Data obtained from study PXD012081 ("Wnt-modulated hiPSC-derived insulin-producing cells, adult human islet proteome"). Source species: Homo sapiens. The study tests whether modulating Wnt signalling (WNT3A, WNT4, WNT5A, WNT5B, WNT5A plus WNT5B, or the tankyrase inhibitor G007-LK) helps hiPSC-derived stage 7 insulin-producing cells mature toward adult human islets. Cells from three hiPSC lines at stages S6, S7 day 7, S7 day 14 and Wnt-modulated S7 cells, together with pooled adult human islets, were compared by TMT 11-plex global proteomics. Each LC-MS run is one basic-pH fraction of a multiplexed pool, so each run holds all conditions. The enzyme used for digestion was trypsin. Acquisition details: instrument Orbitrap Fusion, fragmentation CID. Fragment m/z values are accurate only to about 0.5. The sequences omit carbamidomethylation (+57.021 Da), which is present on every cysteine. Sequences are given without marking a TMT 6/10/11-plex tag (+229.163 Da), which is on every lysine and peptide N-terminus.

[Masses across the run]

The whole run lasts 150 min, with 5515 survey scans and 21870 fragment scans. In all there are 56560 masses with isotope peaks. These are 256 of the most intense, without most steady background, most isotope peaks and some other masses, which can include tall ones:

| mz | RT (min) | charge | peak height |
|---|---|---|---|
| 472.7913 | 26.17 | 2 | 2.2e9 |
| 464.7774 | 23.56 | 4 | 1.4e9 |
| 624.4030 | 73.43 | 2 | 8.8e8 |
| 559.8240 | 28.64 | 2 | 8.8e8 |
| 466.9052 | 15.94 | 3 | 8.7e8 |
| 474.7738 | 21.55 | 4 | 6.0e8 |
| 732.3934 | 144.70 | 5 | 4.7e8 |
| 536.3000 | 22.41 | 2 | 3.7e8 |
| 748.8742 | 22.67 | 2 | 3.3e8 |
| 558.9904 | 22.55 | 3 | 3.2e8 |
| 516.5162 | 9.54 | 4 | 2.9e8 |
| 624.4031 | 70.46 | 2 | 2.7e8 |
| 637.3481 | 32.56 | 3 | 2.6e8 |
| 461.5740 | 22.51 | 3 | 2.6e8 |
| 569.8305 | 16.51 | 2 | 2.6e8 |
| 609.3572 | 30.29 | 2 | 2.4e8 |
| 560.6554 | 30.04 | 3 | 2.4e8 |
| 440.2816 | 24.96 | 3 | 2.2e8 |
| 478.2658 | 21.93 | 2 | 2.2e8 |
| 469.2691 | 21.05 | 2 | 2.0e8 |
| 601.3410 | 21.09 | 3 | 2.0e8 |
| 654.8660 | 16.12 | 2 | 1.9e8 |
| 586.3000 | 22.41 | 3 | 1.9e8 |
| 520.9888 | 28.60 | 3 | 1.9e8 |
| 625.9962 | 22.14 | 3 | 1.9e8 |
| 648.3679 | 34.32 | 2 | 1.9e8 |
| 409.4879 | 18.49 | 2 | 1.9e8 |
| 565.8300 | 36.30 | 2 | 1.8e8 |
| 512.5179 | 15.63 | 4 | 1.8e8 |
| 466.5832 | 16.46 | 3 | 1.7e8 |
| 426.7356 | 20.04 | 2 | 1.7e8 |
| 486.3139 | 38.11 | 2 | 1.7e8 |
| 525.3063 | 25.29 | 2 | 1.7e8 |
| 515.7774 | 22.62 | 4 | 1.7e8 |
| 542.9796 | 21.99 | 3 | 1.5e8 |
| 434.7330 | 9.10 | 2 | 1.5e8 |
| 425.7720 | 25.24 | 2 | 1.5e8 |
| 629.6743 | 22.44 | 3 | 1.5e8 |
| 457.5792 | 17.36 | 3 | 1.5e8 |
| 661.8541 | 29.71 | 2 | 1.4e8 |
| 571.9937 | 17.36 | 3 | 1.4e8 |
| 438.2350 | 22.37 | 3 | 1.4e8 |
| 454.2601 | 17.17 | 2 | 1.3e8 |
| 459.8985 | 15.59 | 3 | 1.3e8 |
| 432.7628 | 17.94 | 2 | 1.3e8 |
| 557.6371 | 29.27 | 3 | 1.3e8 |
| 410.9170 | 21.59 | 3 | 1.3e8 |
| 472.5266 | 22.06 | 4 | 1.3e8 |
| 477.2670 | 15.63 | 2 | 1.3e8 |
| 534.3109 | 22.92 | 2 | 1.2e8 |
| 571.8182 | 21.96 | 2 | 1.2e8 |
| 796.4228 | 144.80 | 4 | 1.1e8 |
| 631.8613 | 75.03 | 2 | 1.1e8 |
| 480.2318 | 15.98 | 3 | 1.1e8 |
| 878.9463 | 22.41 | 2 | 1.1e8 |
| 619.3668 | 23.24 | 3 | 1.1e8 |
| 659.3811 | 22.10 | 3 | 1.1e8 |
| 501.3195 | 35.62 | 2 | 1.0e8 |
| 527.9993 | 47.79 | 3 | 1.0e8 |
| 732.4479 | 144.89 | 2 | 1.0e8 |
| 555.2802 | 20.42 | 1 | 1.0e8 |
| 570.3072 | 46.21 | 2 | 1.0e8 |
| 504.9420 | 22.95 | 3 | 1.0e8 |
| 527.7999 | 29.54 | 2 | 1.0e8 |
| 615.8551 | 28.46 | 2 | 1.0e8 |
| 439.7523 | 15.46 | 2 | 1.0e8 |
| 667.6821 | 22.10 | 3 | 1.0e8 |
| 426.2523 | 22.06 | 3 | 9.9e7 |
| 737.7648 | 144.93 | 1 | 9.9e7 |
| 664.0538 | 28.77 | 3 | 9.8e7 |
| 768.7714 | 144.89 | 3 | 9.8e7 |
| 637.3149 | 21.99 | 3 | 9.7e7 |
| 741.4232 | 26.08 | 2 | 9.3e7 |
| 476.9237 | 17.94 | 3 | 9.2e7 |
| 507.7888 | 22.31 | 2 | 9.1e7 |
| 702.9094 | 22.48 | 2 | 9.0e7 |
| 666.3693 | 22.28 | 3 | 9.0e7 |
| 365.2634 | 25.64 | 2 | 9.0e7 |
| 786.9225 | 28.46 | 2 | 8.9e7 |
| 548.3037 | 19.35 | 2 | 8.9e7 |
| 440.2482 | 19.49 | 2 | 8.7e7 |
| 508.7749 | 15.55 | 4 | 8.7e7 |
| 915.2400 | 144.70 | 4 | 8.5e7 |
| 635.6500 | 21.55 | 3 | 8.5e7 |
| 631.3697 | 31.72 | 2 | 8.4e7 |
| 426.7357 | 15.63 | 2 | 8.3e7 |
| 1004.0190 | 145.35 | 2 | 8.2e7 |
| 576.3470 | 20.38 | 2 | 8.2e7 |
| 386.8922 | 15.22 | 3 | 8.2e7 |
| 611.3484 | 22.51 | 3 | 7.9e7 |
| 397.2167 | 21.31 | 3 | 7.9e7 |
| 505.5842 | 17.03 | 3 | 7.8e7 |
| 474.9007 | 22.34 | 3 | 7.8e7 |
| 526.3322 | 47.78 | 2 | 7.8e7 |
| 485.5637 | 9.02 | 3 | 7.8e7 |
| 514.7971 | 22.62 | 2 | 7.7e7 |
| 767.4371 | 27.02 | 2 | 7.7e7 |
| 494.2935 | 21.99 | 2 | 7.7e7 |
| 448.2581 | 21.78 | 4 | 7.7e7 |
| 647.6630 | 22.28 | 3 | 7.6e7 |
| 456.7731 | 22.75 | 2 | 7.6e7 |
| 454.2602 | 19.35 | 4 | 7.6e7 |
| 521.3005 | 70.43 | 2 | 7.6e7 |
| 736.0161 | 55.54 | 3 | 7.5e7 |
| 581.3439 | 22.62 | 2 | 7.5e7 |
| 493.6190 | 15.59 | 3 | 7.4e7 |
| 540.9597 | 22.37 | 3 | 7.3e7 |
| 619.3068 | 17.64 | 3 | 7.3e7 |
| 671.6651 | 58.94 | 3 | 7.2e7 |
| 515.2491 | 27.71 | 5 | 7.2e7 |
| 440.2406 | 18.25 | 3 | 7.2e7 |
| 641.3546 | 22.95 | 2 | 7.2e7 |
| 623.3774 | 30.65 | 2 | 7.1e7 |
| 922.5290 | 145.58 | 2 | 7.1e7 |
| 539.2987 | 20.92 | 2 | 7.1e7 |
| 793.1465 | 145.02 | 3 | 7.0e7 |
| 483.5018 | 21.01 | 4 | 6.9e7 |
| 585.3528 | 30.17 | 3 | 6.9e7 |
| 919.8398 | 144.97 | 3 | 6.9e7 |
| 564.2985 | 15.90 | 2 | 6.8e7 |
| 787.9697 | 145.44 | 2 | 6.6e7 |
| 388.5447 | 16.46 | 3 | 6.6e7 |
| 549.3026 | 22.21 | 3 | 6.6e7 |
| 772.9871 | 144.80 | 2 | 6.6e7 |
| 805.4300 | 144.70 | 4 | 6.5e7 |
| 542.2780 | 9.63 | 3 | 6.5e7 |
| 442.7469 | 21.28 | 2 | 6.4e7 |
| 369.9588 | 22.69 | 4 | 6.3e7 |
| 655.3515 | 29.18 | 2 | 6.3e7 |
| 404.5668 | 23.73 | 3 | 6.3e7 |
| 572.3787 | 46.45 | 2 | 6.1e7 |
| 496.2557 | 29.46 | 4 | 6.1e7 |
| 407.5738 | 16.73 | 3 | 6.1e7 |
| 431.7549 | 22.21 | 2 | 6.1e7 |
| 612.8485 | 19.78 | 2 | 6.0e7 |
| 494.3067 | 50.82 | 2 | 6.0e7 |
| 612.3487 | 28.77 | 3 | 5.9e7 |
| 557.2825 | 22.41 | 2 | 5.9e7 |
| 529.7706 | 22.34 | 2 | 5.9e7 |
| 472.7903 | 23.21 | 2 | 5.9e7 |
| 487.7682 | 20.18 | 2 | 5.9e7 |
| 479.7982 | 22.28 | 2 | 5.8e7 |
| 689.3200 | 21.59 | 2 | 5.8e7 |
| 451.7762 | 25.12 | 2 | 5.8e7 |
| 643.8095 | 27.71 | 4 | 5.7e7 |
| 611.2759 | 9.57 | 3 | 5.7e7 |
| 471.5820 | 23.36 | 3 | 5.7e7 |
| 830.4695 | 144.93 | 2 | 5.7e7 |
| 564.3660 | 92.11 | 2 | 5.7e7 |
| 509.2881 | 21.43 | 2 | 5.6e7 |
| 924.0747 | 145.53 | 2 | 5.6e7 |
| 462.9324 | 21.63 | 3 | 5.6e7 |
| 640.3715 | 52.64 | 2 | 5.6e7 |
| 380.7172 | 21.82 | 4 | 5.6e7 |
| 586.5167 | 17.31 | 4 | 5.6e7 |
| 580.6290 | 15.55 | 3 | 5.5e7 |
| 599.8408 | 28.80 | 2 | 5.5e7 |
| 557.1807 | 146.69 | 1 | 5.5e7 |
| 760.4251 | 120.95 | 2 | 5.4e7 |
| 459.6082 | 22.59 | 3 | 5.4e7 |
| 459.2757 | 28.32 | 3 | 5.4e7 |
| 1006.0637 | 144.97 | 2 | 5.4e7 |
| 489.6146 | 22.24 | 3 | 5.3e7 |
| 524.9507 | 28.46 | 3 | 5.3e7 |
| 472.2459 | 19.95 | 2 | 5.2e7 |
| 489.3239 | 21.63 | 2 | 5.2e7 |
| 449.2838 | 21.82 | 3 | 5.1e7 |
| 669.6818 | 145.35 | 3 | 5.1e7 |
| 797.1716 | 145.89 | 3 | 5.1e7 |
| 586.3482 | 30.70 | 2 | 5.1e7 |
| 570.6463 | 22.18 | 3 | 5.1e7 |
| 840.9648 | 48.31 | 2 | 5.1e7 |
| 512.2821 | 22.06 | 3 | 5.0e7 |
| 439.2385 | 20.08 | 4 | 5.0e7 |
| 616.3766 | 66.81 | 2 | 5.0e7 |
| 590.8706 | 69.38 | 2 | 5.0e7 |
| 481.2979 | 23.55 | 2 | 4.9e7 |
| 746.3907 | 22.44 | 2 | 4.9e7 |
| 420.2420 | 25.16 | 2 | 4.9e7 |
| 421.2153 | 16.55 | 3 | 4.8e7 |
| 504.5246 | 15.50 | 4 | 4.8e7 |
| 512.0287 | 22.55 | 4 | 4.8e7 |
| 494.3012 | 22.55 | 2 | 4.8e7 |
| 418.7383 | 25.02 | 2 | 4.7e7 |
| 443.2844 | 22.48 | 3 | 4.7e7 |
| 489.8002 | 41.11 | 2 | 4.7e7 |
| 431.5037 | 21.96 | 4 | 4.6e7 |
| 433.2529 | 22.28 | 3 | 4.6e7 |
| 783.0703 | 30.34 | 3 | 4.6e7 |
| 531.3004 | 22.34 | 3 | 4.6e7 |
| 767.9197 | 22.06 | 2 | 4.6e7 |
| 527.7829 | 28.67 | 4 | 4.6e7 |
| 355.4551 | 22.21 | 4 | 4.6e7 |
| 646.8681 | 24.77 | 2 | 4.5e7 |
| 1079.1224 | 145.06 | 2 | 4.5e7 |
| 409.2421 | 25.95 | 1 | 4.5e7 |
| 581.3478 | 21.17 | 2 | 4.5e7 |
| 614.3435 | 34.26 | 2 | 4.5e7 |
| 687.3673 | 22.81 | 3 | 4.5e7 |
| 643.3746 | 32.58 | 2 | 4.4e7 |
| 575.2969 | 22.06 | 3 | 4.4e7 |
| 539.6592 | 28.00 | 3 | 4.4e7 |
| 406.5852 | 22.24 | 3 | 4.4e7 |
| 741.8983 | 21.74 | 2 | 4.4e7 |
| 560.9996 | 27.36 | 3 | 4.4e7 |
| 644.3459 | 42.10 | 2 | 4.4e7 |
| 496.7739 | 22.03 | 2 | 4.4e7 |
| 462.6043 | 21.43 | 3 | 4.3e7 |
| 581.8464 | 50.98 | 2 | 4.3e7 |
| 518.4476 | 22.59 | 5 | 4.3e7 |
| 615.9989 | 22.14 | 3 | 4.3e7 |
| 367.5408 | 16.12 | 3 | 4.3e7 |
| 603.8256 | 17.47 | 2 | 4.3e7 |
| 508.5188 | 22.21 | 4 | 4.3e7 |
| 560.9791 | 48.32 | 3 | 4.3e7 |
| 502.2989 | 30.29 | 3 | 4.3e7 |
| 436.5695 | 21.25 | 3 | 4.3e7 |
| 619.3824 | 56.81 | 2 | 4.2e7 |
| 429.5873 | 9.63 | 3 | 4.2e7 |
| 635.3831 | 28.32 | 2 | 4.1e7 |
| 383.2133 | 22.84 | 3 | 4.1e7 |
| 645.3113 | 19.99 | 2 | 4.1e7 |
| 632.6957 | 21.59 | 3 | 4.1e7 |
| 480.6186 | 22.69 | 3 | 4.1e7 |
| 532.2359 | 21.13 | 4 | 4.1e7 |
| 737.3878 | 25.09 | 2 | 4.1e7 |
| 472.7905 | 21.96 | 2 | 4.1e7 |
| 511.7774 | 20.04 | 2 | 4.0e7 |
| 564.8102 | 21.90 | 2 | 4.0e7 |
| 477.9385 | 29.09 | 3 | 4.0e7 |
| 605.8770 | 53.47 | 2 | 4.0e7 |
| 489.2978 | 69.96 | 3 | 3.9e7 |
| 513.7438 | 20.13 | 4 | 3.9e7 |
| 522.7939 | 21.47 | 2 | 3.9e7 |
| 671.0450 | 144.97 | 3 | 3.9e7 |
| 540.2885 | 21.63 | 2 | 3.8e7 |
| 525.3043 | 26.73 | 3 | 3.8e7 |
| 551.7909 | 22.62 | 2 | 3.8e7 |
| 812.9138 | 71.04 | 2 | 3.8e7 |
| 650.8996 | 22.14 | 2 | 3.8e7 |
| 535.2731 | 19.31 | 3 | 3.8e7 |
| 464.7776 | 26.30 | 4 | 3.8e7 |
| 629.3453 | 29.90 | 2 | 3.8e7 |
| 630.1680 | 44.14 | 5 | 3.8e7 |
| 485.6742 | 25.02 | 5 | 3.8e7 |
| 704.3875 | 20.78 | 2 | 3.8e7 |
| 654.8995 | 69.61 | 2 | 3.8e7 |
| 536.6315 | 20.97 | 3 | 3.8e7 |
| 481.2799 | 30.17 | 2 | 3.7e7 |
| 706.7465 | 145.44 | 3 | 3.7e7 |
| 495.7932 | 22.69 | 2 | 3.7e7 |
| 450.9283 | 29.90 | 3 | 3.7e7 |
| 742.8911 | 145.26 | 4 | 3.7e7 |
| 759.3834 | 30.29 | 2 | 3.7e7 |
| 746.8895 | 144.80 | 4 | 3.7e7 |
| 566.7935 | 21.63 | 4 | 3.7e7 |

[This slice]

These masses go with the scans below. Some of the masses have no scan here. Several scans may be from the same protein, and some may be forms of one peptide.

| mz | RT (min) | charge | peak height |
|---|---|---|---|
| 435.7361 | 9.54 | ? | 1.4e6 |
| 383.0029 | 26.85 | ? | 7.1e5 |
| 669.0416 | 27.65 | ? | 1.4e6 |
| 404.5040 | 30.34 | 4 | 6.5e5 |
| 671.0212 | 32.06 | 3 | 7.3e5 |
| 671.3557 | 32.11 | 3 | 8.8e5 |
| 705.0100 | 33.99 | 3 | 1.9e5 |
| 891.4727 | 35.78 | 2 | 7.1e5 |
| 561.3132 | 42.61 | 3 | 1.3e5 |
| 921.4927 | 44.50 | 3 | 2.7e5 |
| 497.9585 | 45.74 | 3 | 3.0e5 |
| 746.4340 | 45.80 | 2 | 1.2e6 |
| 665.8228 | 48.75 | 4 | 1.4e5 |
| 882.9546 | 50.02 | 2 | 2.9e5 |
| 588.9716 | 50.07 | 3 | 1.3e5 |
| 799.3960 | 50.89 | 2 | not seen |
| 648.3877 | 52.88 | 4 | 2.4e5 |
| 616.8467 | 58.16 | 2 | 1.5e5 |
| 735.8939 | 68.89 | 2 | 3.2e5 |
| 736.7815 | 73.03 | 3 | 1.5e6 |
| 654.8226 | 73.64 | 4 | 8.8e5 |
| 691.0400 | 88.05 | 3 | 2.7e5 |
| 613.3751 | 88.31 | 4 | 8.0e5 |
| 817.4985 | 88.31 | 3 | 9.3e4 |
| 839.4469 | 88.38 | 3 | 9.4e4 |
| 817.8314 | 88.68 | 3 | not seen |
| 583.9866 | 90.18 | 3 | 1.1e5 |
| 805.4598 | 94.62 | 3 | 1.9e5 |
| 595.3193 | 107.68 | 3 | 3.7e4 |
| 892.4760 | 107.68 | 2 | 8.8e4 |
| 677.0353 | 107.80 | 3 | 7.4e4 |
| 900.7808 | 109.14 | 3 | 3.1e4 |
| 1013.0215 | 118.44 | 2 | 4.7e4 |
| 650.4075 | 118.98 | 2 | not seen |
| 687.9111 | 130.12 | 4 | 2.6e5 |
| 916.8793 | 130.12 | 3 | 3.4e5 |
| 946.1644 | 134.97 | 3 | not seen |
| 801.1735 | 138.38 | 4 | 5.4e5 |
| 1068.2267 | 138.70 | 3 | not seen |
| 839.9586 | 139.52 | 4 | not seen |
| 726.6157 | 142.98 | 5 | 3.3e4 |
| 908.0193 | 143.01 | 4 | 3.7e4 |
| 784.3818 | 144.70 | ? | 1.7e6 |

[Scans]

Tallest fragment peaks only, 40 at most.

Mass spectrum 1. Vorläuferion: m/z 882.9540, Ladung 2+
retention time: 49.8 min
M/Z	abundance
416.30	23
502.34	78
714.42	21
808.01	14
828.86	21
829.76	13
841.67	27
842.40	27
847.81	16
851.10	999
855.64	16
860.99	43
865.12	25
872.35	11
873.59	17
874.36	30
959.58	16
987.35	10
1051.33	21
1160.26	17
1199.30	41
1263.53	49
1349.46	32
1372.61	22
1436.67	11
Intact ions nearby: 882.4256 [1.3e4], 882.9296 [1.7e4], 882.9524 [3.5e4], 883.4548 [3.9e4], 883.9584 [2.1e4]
Ranking:
#1 VM(ox)ENSSGTPDILTR: 0.90
Fragment matches:
502.34  y4+
714.42  y6+
1051.33  b8+
1263.53  b10+

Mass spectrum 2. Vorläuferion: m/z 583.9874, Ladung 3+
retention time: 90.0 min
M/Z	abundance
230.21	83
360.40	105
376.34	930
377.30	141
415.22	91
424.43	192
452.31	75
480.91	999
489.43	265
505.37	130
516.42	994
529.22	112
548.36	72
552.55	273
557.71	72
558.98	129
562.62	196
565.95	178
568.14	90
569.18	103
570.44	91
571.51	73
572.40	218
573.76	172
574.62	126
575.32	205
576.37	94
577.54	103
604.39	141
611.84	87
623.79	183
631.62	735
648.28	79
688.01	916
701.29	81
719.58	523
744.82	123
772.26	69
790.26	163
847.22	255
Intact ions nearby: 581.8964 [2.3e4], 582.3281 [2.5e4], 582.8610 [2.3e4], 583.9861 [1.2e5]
Ranking:
#1 AM(ox)EAAQLADDLK: 0.99
Fragment matches:
360.40  y4++ or b5++
376.34  y1+
377.30  y1+ M+1
415.22  b6-H2O++
424.43  b6++
452.31  y6++
480.91  b7++
489.43  y2+
516.42  y7++ or b8++
573.76  b9++
577.54  b3+
604.39  y3+
631.62  b10++
648.28  b4+
688.01  b11++
719.58  y4+
790.26  y5+

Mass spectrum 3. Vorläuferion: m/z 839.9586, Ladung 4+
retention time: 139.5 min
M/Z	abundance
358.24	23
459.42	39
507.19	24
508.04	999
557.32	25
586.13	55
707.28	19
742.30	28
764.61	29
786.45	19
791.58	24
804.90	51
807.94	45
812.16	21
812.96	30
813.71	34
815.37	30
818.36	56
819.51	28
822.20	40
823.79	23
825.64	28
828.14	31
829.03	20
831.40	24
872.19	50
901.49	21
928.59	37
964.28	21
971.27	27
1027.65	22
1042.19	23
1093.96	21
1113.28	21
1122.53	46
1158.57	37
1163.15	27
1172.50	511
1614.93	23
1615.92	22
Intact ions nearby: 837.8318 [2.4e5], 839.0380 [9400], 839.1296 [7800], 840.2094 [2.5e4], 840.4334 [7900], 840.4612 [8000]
Ranking:
#1 QPSGDSGLAAETSAISQDLEGVPPSKK: 0.99
Fragment matches:
459.42  y4++
508.04  y5++
586.13  y7++
764.61  y10++
807.94  b15++
872.19  y12++
928.59  y13++
1093.96  b20++
1163.15  b22-H2O++
1172.50  b22++
1614.93  b15+
1615.92  b15+ M+1

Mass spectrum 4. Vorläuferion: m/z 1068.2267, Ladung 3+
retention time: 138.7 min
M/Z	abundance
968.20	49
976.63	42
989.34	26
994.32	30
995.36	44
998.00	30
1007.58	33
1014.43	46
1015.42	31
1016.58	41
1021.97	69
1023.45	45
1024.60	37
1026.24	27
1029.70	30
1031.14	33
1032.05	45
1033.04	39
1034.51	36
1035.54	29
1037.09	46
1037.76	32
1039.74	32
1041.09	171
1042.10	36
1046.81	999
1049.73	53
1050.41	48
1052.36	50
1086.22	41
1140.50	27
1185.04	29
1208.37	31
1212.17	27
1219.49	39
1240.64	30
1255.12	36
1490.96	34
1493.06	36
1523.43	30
Ranking:
#1 LGEEAFFYHSNCKEPGIAGLM(ox)K selected as M+1: 0.35
#2 LGEEAFFYHSNCKEP(ox)GIAGLMK selected as M+1: 0.05
The doubt is over which residue is modified.
Fragment matches under the best match:
1023.45  b7+
1024.60  b7+ M+1

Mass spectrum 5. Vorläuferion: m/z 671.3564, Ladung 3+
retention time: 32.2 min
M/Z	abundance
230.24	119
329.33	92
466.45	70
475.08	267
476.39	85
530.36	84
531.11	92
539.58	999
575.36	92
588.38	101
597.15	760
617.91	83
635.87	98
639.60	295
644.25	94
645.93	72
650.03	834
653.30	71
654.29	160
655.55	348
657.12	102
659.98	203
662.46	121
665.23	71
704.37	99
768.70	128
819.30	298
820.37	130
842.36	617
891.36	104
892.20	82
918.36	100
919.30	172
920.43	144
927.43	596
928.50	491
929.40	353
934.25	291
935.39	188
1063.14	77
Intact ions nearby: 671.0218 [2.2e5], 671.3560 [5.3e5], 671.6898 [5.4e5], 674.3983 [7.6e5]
Ranking:
#1 VFVEDDENSSQKR selected as M+1: 0.99
Fragment matches:
466.45  y6-NH3++
475.08  y6++
530.36  y7-H2O++
539.58  y7++
575.36  b3+
597.15  y8++
654.29  y9++
665.23  prec-H2O+++
704.37  b4+
768.70  y11++
819.30  b5+
820.37  b5+ M+1
842.36  y12++
919.30  b12++
934.25  b6+
935.39  b6+ M+1
1063.14  b7+

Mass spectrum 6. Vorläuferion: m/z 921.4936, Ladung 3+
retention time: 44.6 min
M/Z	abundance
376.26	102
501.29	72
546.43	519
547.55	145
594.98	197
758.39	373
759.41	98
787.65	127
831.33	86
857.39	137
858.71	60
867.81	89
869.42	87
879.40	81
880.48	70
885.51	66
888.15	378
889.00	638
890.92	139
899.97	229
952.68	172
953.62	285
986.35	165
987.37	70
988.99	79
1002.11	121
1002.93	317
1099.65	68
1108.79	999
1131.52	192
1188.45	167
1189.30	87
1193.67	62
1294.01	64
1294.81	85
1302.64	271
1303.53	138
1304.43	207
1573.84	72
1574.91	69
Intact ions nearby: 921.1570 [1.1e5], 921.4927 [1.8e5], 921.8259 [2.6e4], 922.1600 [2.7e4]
Ranking:
#1 RDCAVKPCQSDEVPDGIK selected as M+1: 0.98
Fragment matches:
376.26  y1+
501.29  b2+
546.43  y3+
547.55  y3+ M+1
594.98  y9++ or b6++
758.39  y5+
759.41  y5+ M+1
787.65  y12++ or b9++
831.33  b5+
857.39  y6+
879.40  b11-H2O++
888.15  b11++
952.68  b12++
986.35  y7+
987.37  y7+ M+1
1002.93  b13++
1099.65  b15-H2O++
1108.79  b15++
1131.52  y16++
1193.67  b17++

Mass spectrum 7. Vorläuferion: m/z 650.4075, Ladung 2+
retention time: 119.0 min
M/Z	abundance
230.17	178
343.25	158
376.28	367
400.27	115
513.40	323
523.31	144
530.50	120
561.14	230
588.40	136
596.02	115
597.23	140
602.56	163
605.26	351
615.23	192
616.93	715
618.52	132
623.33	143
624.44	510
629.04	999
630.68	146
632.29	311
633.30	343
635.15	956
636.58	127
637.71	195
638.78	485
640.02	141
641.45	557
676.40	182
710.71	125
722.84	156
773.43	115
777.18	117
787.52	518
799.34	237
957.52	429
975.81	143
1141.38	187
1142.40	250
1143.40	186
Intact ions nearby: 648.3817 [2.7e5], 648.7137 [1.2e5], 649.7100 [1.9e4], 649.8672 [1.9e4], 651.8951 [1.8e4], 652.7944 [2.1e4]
Ranking:
#1 LGLYTFK: 0.99
Fragment matches:
343.25  b1+
376.28  y1+
400.27  b2+
513.40  b3+
523.31  y2+
624.44  y3+
641.45  prec-H2O++
676.40  b4+
787.52  y4+
957.52  y6+

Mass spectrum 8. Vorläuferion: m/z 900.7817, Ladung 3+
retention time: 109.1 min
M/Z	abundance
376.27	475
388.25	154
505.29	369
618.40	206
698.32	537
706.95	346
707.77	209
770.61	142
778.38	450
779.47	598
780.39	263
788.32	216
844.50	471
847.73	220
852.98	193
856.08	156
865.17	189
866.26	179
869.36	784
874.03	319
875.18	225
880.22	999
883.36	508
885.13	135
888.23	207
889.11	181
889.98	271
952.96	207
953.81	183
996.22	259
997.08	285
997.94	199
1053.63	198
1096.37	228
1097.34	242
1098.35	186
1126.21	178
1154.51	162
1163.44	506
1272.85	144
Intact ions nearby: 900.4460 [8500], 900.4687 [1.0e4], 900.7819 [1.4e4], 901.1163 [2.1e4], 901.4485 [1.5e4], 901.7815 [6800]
Ranking:
#1 ASPPLQDSASQTYESMCLEK: 0.90
Fragment matches:
376.27  y1+
388.25  b2+
505.29  y2+
618.40  y3+
706.95  b12++
778.38  y4+
779.47  b13-H2O++
788.32  b13++
852.98  b14++
952.96  b16-H2O++
1163.44  b19++

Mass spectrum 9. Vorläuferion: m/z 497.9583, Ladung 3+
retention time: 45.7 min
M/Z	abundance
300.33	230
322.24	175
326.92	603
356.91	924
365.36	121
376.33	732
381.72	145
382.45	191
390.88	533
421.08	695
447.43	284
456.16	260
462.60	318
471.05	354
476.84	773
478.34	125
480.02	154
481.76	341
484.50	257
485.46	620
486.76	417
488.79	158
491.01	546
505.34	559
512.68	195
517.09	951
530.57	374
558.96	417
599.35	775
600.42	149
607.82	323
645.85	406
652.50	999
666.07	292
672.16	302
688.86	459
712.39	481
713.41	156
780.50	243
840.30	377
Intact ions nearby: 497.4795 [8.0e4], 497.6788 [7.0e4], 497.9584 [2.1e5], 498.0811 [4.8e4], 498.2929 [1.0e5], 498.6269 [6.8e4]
Ranking:
#1 LQQLQM(ox)EK: 0.99
Fragment matches:
300.33  b3++
356.91  b4++
376.33  y1+
381.72  y4-H2O++
390.88  y4++
421.08  b5++
447.43  y5++
505.34  y2+
558.96  b7++
599.35  b3+
600.42  b3+ M+1
652.50  y3+
712.39  b4+
713.41  b4+ M+1
780.50  y4+

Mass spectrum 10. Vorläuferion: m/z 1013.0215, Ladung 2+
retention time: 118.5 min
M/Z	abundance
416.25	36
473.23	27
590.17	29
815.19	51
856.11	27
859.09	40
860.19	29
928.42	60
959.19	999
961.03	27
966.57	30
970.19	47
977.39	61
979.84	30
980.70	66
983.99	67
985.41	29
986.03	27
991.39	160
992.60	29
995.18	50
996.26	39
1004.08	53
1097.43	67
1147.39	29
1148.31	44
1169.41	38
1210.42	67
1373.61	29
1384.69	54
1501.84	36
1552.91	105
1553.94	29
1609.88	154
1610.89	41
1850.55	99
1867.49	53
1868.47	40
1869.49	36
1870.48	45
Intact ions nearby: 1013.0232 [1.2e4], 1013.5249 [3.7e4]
Ranking:
#1 WGPASQQILYQAYDR: 0.99
Fragment matches:
416.25  b1+
473.23  b2+
815.19  y6+
928.42  y7+
966.57  b7-H2O+
1004.08  prec-H2O++
1097.43  b8+
1169.41  y9+
1210.42  b9+
1373.61  b10+
1384.69  y11+
1501.84  b11+
1552.91  y13+
1553.94  y13+ M+1
1609.88  y14+
1610.89  y14+ M+1
1850.55  b14+

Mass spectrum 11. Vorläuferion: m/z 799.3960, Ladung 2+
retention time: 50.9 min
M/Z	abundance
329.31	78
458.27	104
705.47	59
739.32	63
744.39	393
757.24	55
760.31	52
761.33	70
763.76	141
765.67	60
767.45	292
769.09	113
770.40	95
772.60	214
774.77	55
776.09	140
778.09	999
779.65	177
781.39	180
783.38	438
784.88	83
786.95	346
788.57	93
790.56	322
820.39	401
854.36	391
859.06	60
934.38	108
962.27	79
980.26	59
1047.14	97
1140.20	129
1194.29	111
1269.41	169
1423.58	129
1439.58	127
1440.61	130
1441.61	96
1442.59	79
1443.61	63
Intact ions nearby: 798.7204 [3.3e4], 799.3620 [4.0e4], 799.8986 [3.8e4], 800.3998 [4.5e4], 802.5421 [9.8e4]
Ranking:
#1 VECSDNLFTQR: 0.99
Fragment matches:
329.31  b1+
458.27  b2+
705.47  b4+
760.31  y6-H2O+
761.33  y6-NH3+
778.09  y6+
790.56  prec-H2O++
820.39  b5+
934.38  b6+
962.27  y8-H2O+
980.26  y8+
1047.14  b7+
1140.20  y9+
1194.29  b8+
1269.41  y10+
1423.58  b10+

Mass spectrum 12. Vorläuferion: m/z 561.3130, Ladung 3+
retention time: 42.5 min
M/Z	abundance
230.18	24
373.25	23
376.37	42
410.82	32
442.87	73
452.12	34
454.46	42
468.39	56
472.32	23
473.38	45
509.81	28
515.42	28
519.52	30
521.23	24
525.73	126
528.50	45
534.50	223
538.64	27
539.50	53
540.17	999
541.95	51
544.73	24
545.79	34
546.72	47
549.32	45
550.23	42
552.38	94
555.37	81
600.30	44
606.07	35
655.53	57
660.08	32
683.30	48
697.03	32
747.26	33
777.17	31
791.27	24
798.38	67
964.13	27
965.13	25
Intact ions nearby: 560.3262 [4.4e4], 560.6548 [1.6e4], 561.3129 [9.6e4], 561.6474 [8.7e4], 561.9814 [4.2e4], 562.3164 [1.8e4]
Ranking:
#1 LVLAGDHM(ox)QVTPR: 0.99
Fragment matches:
373.25  y3+
442.87  y7++
468.39  b7++
472.32  y4+
541.95  b8++
600.30  y5+
683.30  b5+
747.26  y6+
798.38  b6+

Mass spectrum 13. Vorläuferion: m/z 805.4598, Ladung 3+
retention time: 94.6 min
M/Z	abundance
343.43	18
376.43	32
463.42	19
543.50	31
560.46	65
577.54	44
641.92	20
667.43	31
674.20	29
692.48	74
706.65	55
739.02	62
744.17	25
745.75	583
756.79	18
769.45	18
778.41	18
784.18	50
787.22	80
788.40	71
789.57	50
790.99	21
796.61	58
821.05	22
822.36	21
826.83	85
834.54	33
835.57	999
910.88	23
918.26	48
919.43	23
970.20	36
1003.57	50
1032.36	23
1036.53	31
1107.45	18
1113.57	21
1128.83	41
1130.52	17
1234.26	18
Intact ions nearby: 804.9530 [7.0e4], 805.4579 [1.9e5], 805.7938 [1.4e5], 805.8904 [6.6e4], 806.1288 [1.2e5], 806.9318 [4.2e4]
Ranking:
#1 ITWDPPKDNGGATINK: 0.90
Fragment matches:
343.43  b1+
376.43  y1+
706.65  b8++
745.75  b4+
787.22  y11++
826.83  y12-H2O++
835.57  y12++
1003.57  y8+

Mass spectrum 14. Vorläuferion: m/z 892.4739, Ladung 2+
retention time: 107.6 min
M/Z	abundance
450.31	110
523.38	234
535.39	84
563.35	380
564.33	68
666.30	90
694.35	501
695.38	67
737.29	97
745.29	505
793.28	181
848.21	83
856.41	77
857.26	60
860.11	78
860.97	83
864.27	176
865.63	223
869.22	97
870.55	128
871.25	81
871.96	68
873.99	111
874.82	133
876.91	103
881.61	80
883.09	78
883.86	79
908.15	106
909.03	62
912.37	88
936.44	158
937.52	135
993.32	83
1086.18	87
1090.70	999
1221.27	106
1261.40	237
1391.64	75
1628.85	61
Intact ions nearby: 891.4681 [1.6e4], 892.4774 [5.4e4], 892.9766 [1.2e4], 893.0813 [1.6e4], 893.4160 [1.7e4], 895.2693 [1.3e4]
Ranking:
#1 YGLMPGPSNDFK: 0.99
Fragment matches:
450.31  b2+
523.38  y2+
535.39  a3+
563.35  b3+
564.33  b3+ M+1
666.30  a4+
694.35  b4+
695.38  b4+ M+1
848.21  b6+
936.44  y6+
993.32  y7+
1090.70  y8+
1261.40  b10+

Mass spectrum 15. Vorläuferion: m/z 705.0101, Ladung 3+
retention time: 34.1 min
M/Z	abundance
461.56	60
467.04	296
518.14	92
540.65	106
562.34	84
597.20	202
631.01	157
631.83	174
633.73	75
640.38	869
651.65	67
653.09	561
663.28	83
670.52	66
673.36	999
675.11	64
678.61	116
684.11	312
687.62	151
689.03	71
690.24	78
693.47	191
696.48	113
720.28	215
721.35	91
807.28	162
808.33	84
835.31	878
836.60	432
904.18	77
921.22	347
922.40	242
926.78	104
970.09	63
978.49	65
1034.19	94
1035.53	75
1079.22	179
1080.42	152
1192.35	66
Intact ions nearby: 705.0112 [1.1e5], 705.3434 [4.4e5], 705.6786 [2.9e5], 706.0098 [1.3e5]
Ranking:
#1 TTNSSDPFLNSGTYHSR: 0.99
Fragment matches:
518.14  y9++ or a3+
540.65  b8++
562.34  y4+
597.20  b9++
663.28  y5+
720.28  y6+ or b5+
807.28  y7+
808.33  y7+ M+1
835.31  b6+
921.22  y8+
922.40  y8+ M+1
926.78  b15++
970.09  b16++

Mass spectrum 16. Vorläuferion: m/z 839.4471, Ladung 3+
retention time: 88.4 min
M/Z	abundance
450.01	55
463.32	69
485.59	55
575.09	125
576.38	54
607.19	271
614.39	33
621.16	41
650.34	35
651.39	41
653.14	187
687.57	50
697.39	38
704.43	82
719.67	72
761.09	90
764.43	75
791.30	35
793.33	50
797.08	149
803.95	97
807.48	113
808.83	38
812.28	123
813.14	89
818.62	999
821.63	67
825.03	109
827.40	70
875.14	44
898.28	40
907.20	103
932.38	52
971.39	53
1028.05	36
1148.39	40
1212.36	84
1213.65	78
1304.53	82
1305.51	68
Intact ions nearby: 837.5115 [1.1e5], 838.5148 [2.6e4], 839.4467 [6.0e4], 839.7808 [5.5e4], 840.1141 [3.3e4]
Ranking:
#1 SILAM(ox)HAQDPQM(ox)LDQLSK: 0.99
Fragment matches:
463.32  y2+
576.38  y3+
607.19  b9++
614.39  b4+
704.43  y4+
907.20  b14++
932.38  y6+
1212.36  b9+
1304.53  y9+
1305.51  y9+ M+1

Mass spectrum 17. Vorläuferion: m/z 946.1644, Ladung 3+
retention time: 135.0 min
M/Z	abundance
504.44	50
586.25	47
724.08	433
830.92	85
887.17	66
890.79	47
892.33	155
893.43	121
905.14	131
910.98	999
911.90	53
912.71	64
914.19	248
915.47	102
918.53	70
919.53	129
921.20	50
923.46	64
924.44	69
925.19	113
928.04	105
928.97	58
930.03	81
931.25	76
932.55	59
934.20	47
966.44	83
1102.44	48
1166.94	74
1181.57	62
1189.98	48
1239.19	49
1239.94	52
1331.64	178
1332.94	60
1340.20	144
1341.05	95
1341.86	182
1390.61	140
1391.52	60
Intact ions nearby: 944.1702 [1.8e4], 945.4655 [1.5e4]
Ranking:
#1 Q(deam)VQSLTCEVDALKGTNESLER: 0.75
#2 QVQ(deam)SLTCEVDALKGTNESLER: 0.20
The doubt is over which residue is modified.
Fragment matches under the best match:
586.25  b3+
724.08  y11++
830.92  y13++
905.14  y8+
966.44  b13++ or y15-H2O++
1102.44  b16++
1166.94  b17++
1189.98  y19++
1331.64  b20++
1390.61  b10+
1391.52  b10+ M+1

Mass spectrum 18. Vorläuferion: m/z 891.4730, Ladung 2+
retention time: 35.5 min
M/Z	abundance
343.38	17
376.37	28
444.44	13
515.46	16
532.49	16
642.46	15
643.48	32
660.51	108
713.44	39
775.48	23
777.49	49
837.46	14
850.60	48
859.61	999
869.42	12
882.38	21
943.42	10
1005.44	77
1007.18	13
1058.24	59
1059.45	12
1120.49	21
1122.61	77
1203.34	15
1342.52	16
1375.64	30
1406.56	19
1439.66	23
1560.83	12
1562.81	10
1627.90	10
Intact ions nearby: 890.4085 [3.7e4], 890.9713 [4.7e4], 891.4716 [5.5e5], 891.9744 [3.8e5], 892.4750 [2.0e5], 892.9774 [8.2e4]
Ranking:
#1 ITAM(ox)DTEDQGVK: 0.99
Fragment matches:
343.38  b1+
376.37  y1+
532.49  y3+
642.46  y4-H2O+
643.48  y4-NH3+
660.51  y4+
775.48  y5+
777.49  b5+
850.60  a6+
1122.61  b8+
1439.66  y11+

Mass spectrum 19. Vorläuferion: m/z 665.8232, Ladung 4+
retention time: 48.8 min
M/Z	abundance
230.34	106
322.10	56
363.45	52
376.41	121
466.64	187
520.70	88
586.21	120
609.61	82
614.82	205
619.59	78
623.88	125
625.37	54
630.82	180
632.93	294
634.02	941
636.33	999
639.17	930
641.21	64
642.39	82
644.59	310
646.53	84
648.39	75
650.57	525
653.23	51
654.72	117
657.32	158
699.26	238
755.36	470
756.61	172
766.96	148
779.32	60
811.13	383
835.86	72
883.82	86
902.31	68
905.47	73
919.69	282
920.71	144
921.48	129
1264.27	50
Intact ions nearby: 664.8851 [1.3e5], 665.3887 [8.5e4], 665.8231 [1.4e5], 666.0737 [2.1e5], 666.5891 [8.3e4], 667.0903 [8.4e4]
Ranking:
#1 ESPPDFHKPM(ox)DTYYDSTR: 0.90
Fragment matches:
520.70  b7++
586.21  b11+++
623.88  y10-H2O++
632.93  y10++
636.33  y13+++
641.21  y5+
699.26  b8++
755.36  b5+
766.96  b15+++
811.13  y11++
902.31  b6+
905.47  y7+
1264.27  y10+

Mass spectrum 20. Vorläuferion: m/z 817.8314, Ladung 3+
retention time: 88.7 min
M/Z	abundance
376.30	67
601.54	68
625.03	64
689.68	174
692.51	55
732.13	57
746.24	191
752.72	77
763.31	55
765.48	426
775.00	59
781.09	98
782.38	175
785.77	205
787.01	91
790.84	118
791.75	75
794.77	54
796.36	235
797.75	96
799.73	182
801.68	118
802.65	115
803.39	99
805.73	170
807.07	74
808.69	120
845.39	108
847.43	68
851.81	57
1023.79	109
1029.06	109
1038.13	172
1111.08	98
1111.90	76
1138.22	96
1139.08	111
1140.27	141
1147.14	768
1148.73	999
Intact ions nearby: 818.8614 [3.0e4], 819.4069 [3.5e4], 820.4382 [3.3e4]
Ranking:
#1 FQQEKEELINKK selected as M+1: 0.40
Fragment matches:
376.30  y1+
625.03  b6++
689.68  b7++
746.24  b8++
845.39  y8++
847.43  y3+
1038.13  b11++ or y11++

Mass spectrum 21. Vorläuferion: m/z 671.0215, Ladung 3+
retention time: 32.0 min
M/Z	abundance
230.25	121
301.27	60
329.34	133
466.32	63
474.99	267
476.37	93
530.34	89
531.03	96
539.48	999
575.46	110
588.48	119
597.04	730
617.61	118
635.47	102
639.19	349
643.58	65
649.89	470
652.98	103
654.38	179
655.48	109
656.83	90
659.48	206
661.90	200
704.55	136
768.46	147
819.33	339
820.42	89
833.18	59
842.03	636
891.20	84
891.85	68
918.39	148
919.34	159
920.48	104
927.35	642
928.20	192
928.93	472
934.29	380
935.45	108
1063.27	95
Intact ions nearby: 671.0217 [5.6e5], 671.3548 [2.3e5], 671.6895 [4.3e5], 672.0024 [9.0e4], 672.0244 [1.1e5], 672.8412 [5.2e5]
Ranking:
#1 VFVEDDENSSQKR: 0.99
Fragment matches:
301.27  a1+
329.34  b1+
474.99  y6++
476.37  b2+
530.34  y7-H2O++
539.48  y7++
575.46  b3+
597.04  y8++
643.58  y3-NH3+
654.38  y9++
704.55  b4+
768.46  y11++
819.33  b5+
820.42  b5+ M+1
833.18  y12-H2O++
842.03  y12++
919.34  b12++

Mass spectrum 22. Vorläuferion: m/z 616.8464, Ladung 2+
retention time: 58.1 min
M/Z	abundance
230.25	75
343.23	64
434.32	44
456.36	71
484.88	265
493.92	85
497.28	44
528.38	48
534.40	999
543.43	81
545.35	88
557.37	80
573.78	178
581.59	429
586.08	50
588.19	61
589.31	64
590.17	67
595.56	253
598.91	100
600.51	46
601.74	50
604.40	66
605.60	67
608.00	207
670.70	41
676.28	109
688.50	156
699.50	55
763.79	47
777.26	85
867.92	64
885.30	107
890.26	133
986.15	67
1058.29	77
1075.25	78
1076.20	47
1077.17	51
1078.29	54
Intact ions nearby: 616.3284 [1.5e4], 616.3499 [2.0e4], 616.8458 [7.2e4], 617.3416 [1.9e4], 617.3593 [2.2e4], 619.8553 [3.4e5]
Ranking:
#1 LLTMPSGER: 0.99
Fragment matches:
456.36  b2+
545.35  y5+
557.37  b3+
608.00  prec-H2O++
676.28  y6+
688.50  b4+
777.26  y7+
890.26  y8+

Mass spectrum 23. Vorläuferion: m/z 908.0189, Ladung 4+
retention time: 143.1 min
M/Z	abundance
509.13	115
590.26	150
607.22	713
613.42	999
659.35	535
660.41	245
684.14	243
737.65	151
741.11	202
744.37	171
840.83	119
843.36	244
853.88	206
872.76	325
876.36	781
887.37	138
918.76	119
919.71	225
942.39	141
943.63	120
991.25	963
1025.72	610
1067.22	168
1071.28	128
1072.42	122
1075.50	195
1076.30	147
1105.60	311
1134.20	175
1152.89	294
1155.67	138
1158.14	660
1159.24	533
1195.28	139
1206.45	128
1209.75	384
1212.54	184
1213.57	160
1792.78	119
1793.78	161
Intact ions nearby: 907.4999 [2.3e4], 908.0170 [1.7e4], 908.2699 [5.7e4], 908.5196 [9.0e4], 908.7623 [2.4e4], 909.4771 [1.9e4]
Ranking:
#1 SNPSEVVEFTTCPDKPGIPVKPSVK: 0.99
Fragment matches:
509.13  y5++
607.22  y7++
659.35  y4+
660.41  y4+ M+1
684.14  y13+++
744.37  b5+
843.36  b6+
853.88  y17+++
942.39  b7+
991.25  b21+++
1067.22  y23+++ or b15-NH3++
1071.28  b8+
1075.50  b15++
1105.60  y14++
1152.89  b17++
1155.67  y15++
1206.45  y16++
1212.54  y7+
1213.57  y7+ M+1
1792.78  b14+
1793.78  b14+ M+1

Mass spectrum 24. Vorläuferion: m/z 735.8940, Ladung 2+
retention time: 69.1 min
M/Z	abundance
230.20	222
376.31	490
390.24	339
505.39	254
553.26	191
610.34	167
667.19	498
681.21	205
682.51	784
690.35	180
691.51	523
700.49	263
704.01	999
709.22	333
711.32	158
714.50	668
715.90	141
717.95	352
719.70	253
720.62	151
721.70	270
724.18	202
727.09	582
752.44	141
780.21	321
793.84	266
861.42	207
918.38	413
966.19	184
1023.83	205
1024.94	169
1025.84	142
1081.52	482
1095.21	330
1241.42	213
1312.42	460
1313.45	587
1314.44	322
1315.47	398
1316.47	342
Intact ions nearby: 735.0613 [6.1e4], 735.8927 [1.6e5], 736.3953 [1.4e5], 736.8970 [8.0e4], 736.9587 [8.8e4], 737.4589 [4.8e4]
Ranking:
#1 CYGGLWEK: 0.99
Fragment matches:
376.31  y1+
390.24  b1+
505.39  y2+
553.26  b2+
610.34  b3+
667.19  b4+
691.51  y3+
727.09  prec-H2O++
780.21  b5+
861.42  y5+
918.38  y6+
966.19  b6+
1081.52  y7+
1095.21  b7+

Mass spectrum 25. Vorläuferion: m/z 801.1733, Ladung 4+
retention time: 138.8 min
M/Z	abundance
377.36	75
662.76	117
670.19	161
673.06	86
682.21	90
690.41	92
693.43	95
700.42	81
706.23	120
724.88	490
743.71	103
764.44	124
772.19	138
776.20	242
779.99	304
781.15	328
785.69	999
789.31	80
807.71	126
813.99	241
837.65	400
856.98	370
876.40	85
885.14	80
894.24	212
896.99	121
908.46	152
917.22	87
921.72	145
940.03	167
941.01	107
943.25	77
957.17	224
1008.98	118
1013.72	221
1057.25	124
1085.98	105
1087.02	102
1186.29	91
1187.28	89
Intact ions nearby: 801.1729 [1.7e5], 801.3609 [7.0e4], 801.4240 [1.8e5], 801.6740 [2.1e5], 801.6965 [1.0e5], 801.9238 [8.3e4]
Ranking:
#1 LGEEAFFYHSNCKEPGIAGLM(ox)K: 0.90
Fragment matches:
673.06  y14+++
693.43  y4+
706.23  b10++
764.44  y5+
776.20  y16+++ or b16+++
876.40  b6+
896.99  y12++
940.03  y13++
943.25  b21+++
1008.98  y14++
1085.98  b14++

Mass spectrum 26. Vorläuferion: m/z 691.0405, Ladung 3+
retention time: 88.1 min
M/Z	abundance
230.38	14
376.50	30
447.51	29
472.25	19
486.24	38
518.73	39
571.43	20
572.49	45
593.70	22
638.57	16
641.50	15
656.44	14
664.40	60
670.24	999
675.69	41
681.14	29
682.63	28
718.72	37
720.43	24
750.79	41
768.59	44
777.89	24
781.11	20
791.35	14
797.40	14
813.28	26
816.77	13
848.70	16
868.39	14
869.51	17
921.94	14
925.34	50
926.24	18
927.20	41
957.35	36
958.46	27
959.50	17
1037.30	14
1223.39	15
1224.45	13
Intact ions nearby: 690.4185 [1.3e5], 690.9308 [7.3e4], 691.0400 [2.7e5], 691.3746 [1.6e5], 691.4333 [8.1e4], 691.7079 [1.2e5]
Ranking:
#1 LNDRIEM(ox)WSYAAK: 0.90
Fragment matches:
376.50  y1+
447.51  y2+
486.24  b6++
518.73  y3+
572.49  b3+
750.79  y10++
768.59  y5+
813.28  b11++

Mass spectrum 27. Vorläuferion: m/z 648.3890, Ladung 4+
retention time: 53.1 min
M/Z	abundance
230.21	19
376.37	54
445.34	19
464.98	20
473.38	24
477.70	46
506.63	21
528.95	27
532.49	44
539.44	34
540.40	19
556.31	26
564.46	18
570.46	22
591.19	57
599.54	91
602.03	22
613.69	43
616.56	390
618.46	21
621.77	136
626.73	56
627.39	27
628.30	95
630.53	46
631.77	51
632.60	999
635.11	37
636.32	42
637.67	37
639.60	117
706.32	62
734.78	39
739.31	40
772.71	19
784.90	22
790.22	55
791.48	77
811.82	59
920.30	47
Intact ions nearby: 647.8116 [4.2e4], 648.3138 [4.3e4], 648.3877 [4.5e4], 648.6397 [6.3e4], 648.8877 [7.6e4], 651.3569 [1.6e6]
Ranking: not identified

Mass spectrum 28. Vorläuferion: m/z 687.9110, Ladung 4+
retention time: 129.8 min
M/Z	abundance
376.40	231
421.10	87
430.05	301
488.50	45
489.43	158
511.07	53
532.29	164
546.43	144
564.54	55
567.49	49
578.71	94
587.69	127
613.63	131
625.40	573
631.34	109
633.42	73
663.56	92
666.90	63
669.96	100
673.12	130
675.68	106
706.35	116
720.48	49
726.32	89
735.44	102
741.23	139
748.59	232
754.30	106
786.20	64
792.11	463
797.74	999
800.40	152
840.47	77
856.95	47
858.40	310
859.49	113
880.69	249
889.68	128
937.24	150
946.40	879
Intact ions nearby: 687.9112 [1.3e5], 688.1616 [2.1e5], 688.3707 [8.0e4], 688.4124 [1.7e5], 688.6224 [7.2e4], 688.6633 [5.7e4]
Ranking:
#1 EKPQANVPSALPSLPAGSGLK: 0.99
Fragment matches:
376.40  y1+
430.05  y7++
489.43  y2+
546.43  y3+
578.71  y10++
613.63  b7++
633.42  y4+
741.23  b10++
797.74  b11++ or y20+++
840.47  y7-H2O+
858.40  y7+
859.49  y7+ M+1
880.69  b13-H2O++
889.68  b13++
937.24  b14-H2O++
946.40  b14++

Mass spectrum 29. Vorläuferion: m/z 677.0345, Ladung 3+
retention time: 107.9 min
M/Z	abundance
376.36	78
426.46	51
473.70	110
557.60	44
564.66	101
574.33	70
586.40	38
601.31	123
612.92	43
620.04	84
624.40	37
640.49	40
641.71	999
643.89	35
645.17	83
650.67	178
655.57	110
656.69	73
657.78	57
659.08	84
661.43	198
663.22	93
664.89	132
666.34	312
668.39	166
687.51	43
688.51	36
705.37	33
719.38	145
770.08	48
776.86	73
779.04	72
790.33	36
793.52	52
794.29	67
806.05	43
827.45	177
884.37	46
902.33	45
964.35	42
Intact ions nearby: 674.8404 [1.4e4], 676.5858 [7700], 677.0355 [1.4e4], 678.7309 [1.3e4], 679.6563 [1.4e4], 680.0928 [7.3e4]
Ranking:
#1 VYGAGSSLYGGTITINAR: 0.90
Fragment matches:
564.66  b9++
574.33  y5+
687.51  y6+
705.37  y14++
719.38  b13-H2O++
779.04  b14++
827.45  y8-H2O+

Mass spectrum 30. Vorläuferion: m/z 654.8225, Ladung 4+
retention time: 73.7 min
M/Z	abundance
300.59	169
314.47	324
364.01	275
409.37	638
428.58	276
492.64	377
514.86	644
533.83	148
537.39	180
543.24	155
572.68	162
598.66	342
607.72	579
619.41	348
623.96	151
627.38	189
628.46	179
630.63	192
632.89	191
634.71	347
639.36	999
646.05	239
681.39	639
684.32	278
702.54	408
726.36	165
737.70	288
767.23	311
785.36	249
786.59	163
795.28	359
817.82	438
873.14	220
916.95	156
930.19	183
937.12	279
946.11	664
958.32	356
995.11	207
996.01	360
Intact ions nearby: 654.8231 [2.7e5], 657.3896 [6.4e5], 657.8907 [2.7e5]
Ranking:
#1 M(ox)HIVEQTEFIDDQTFQPHR: 0.99
Fragment matches:
314.47  b3++
364.01  b4++
409.37  y3+
428.58  b5++
514.86  y8++
537.39  y4+
543.24  b7++
572.68  y9++
627.38  b3+
684.32  y5+
702.54  y11++
726.36  b4+
737.70  b10++
767.23  y12++
785.36  y6+
795.28  b11++
817.82  y13++
937.12  y15-H2O++
946.11  y15++

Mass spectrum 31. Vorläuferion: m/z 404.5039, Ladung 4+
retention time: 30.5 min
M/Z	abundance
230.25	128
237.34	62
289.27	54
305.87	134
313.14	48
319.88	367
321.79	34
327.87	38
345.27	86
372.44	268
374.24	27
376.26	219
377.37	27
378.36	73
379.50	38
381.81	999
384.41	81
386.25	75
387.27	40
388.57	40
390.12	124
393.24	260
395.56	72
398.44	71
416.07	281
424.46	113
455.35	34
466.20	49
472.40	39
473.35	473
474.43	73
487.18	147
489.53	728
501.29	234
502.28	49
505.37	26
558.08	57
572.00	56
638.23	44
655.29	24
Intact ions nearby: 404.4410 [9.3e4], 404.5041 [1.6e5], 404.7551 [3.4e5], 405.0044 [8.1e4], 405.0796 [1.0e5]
Ranking:
#1 DGVHFKPK: 0.99
Fragment matches:
319.88  b4++
345.27  b1+
372.44  y5+++
374.24  a2+
376.26  y1+
377.37  y1+ M+1
381.81  b6+++
384.41  b5-H2O++ or b2-H2O+
393.24  b5++
416.07  y3++
424.46  y7+++
455.35  y2-H2O+
473.35  y2+
474.43  y2+ M+1
489.53  y4++
501.29  b3+
502.28  b3+ M+1
558.08  y5++
572.00  b6++
638.23  b4+

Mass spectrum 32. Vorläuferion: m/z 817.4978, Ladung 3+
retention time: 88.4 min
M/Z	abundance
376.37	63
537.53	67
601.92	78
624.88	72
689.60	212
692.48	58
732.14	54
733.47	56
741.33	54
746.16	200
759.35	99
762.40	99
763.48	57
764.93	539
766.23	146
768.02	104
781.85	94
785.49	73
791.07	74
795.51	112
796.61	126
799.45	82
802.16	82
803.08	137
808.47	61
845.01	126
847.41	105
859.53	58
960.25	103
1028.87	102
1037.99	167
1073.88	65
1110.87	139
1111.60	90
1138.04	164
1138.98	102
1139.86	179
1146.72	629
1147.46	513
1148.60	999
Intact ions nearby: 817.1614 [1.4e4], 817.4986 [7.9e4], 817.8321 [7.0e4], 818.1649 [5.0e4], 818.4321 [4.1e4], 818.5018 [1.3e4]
Ranking:
#1 FQQEKEELINKK: 0.99
Fragment matches:
376.37  y1+
537.53  y5++
601.92  y6++
624.88  b6++
689.60  b7++
733.47  y2+
746.16  b8++
762.40  b4+
763.48  b4+ M+1
802.16  b9++
845.01  y8++
847.41  y3+
859.53  b10++
1037.99  b11++ or y11++

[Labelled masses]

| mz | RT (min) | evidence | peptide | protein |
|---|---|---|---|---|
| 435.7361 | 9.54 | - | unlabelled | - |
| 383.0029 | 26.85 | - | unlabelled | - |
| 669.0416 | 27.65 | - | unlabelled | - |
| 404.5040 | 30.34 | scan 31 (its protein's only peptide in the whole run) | DGVHFKPK | L1CAM (rests on one peptide) |
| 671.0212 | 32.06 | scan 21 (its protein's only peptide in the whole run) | VFVEDDENSSQKR | ZBTB21 (rests on one peptide) |
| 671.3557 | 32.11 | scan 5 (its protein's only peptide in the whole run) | VFVEDDENSSQKR selected as M+1 | ZBTB21 (rests on one peptide) |
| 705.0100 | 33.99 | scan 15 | TTNSSDPFLNSGTYHSR | YAP1 |
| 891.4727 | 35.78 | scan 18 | ITAM(ox)DTEDQGVK | RANBP3 |
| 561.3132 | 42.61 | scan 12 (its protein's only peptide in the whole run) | LVLAGDHM(ox)QVTPR | HELZ2 (rests on one peptide) |
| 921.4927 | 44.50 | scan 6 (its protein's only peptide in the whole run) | RDCAVKPCQSDEVPDGIK selected as M+1 | ERO1A (rests on one peptide) |
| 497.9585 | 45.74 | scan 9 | LQQLQM(ox)EK | YAP1 |
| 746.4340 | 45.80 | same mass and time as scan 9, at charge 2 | LQQLQM(ox)EK | YAP1 |
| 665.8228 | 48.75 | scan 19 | ESPPDFHKPM(ox)DTYYDSTR | DYNC2H1 |
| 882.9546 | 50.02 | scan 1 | VM(ox)ENSSGTPDILTR | AURKB |
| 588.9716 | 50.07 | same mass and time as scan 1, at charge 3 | VM(ox)ENSSGTPDILTR | AURKB |
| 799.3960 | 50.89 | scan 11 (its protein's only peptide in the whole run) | VECSDNLFTQR | MASP1 (rests on one peptide) |
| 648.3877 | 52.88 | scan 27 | unlabelled | - |
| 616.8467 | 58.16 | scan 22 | LLTMPSGER | DYNC2H1 |
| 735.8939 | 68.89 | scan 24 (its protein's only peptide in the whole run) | CYGGLWEK | INPP5K (rests on one peptide) |
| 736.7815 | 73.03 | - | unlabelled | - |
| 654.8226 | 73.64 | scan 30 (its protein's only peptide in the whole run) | M(ox)HIVEQTEFIDDQTFQPHR | ARHGAP35 (rests on one peptide) |
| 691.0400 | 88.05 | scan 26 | LNDRIEM(ox)WSYAAK | GLG1 |
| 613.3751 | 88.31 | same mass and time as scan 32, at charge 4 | FQQEKEELINKK | RAD50 |
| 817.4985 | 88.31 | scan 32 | FQQEKEELINKK | RAD50 |
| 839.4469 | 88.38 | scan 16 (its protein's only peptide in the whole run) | SILAM(ox)HAQDPQM(ox)LDQLSK | LDB1 (rests on one peptide) |
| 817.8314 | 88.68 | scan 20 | FQQEKEELINKK selected as M+1 (only a guess) | RAD50, if the peptide is right |
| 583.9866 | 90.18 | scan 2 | AM(ox)EAAQLADDLK | RNF20 |
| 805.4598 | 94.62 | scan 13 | ITWDPPKDNGGATINK | FNDC3A |
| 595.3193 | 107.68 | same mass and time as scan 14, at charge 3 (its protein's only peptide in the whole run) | YGLMPGPSNDFK | ZBTB10 (rests on one peptide) |
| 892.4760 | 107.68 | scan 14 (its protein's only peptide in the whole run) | YGLMPGPSNDFK | ZBTB10 (rests on one peptide) |
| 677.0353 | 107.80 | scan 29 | VYGAGSSLYGGTITINAR | RNF20 |
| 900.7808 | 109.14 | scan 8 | ASPPLQDSASQTYESMCLEK | BACH1 |
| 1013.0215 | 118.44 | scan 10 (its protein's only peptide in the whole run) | WGPASQQILYQAYDR | HNF1B (rests on one peptide) |
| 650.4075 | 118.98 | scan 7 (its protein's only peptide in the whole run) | LGLYTFK | NDST1 (rests on one peptide) |
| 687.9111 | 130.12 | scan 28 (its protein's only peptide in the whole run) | EKPQANVPSALPSLPAGSGLK | CFDP1 (rests on one peptide) |
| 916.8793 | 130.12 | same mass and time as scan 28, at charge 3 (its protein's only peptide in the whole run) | EKPQANVPSALPSLPAGSGLK | CFDP1 (rests on one peptide) |
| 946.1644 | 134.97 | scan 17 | Q(deam)VQSLTCEVDALKGTNESLER (site uncertain) | VIM |
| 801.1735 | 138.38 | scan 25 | LGEEAFFYHSNCKEPGIAGLM(ox)K | THYN1 |
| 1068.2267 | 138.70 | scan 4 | LGEEAFFYHSNCKEPGIAGLM(ox)K selected as M+1 (only a guess) | THYN1, if the peptide is right |
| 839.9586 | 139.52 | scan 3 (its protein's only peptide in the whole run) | QPSGDSGLAAETSAISQDLEGVPPSKK | BCL7A (rests on one peptide) |
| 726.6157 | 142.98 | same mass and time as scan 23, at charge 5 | SNPSEVVEFTTCPDKPGIPVKPSVK | FNDC3A |
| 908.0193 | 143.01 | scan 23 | SNPSEVVEFTTCPDKPGIPVKPSVK | FNDC3A |
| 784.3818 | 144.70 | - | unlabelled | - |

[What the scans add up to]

- Scans 2 and 29: 2 peptides of E3 ubiquitin-protein ligase BRE1A (RNF20, Q5VTR2). These scans cover residues 306-323 and 837-848 of its 975 residues.
- Scans 9 and 15: 2 peptides of Transcriptional coactivator YAP1 (YAP1, P46937). These scans cover residues 308-315 and 378-394 of its 504 residues.
- Scans 13 and 23: 2 peptides of Fibronectin type-III domain-containing protein 3A (FNDC3A, Q9Y2H6). These scans cover residues 549-573 and 583-598 of its 1198 residues.
- Scans 19 and 22: 2 peptides of Cytoplasmic dynein 2 heavy chain 1 (DYNC2H1, Q8NCM8). These scans cover residues 2075-2083 and 2218-2235 of its 4307 residues.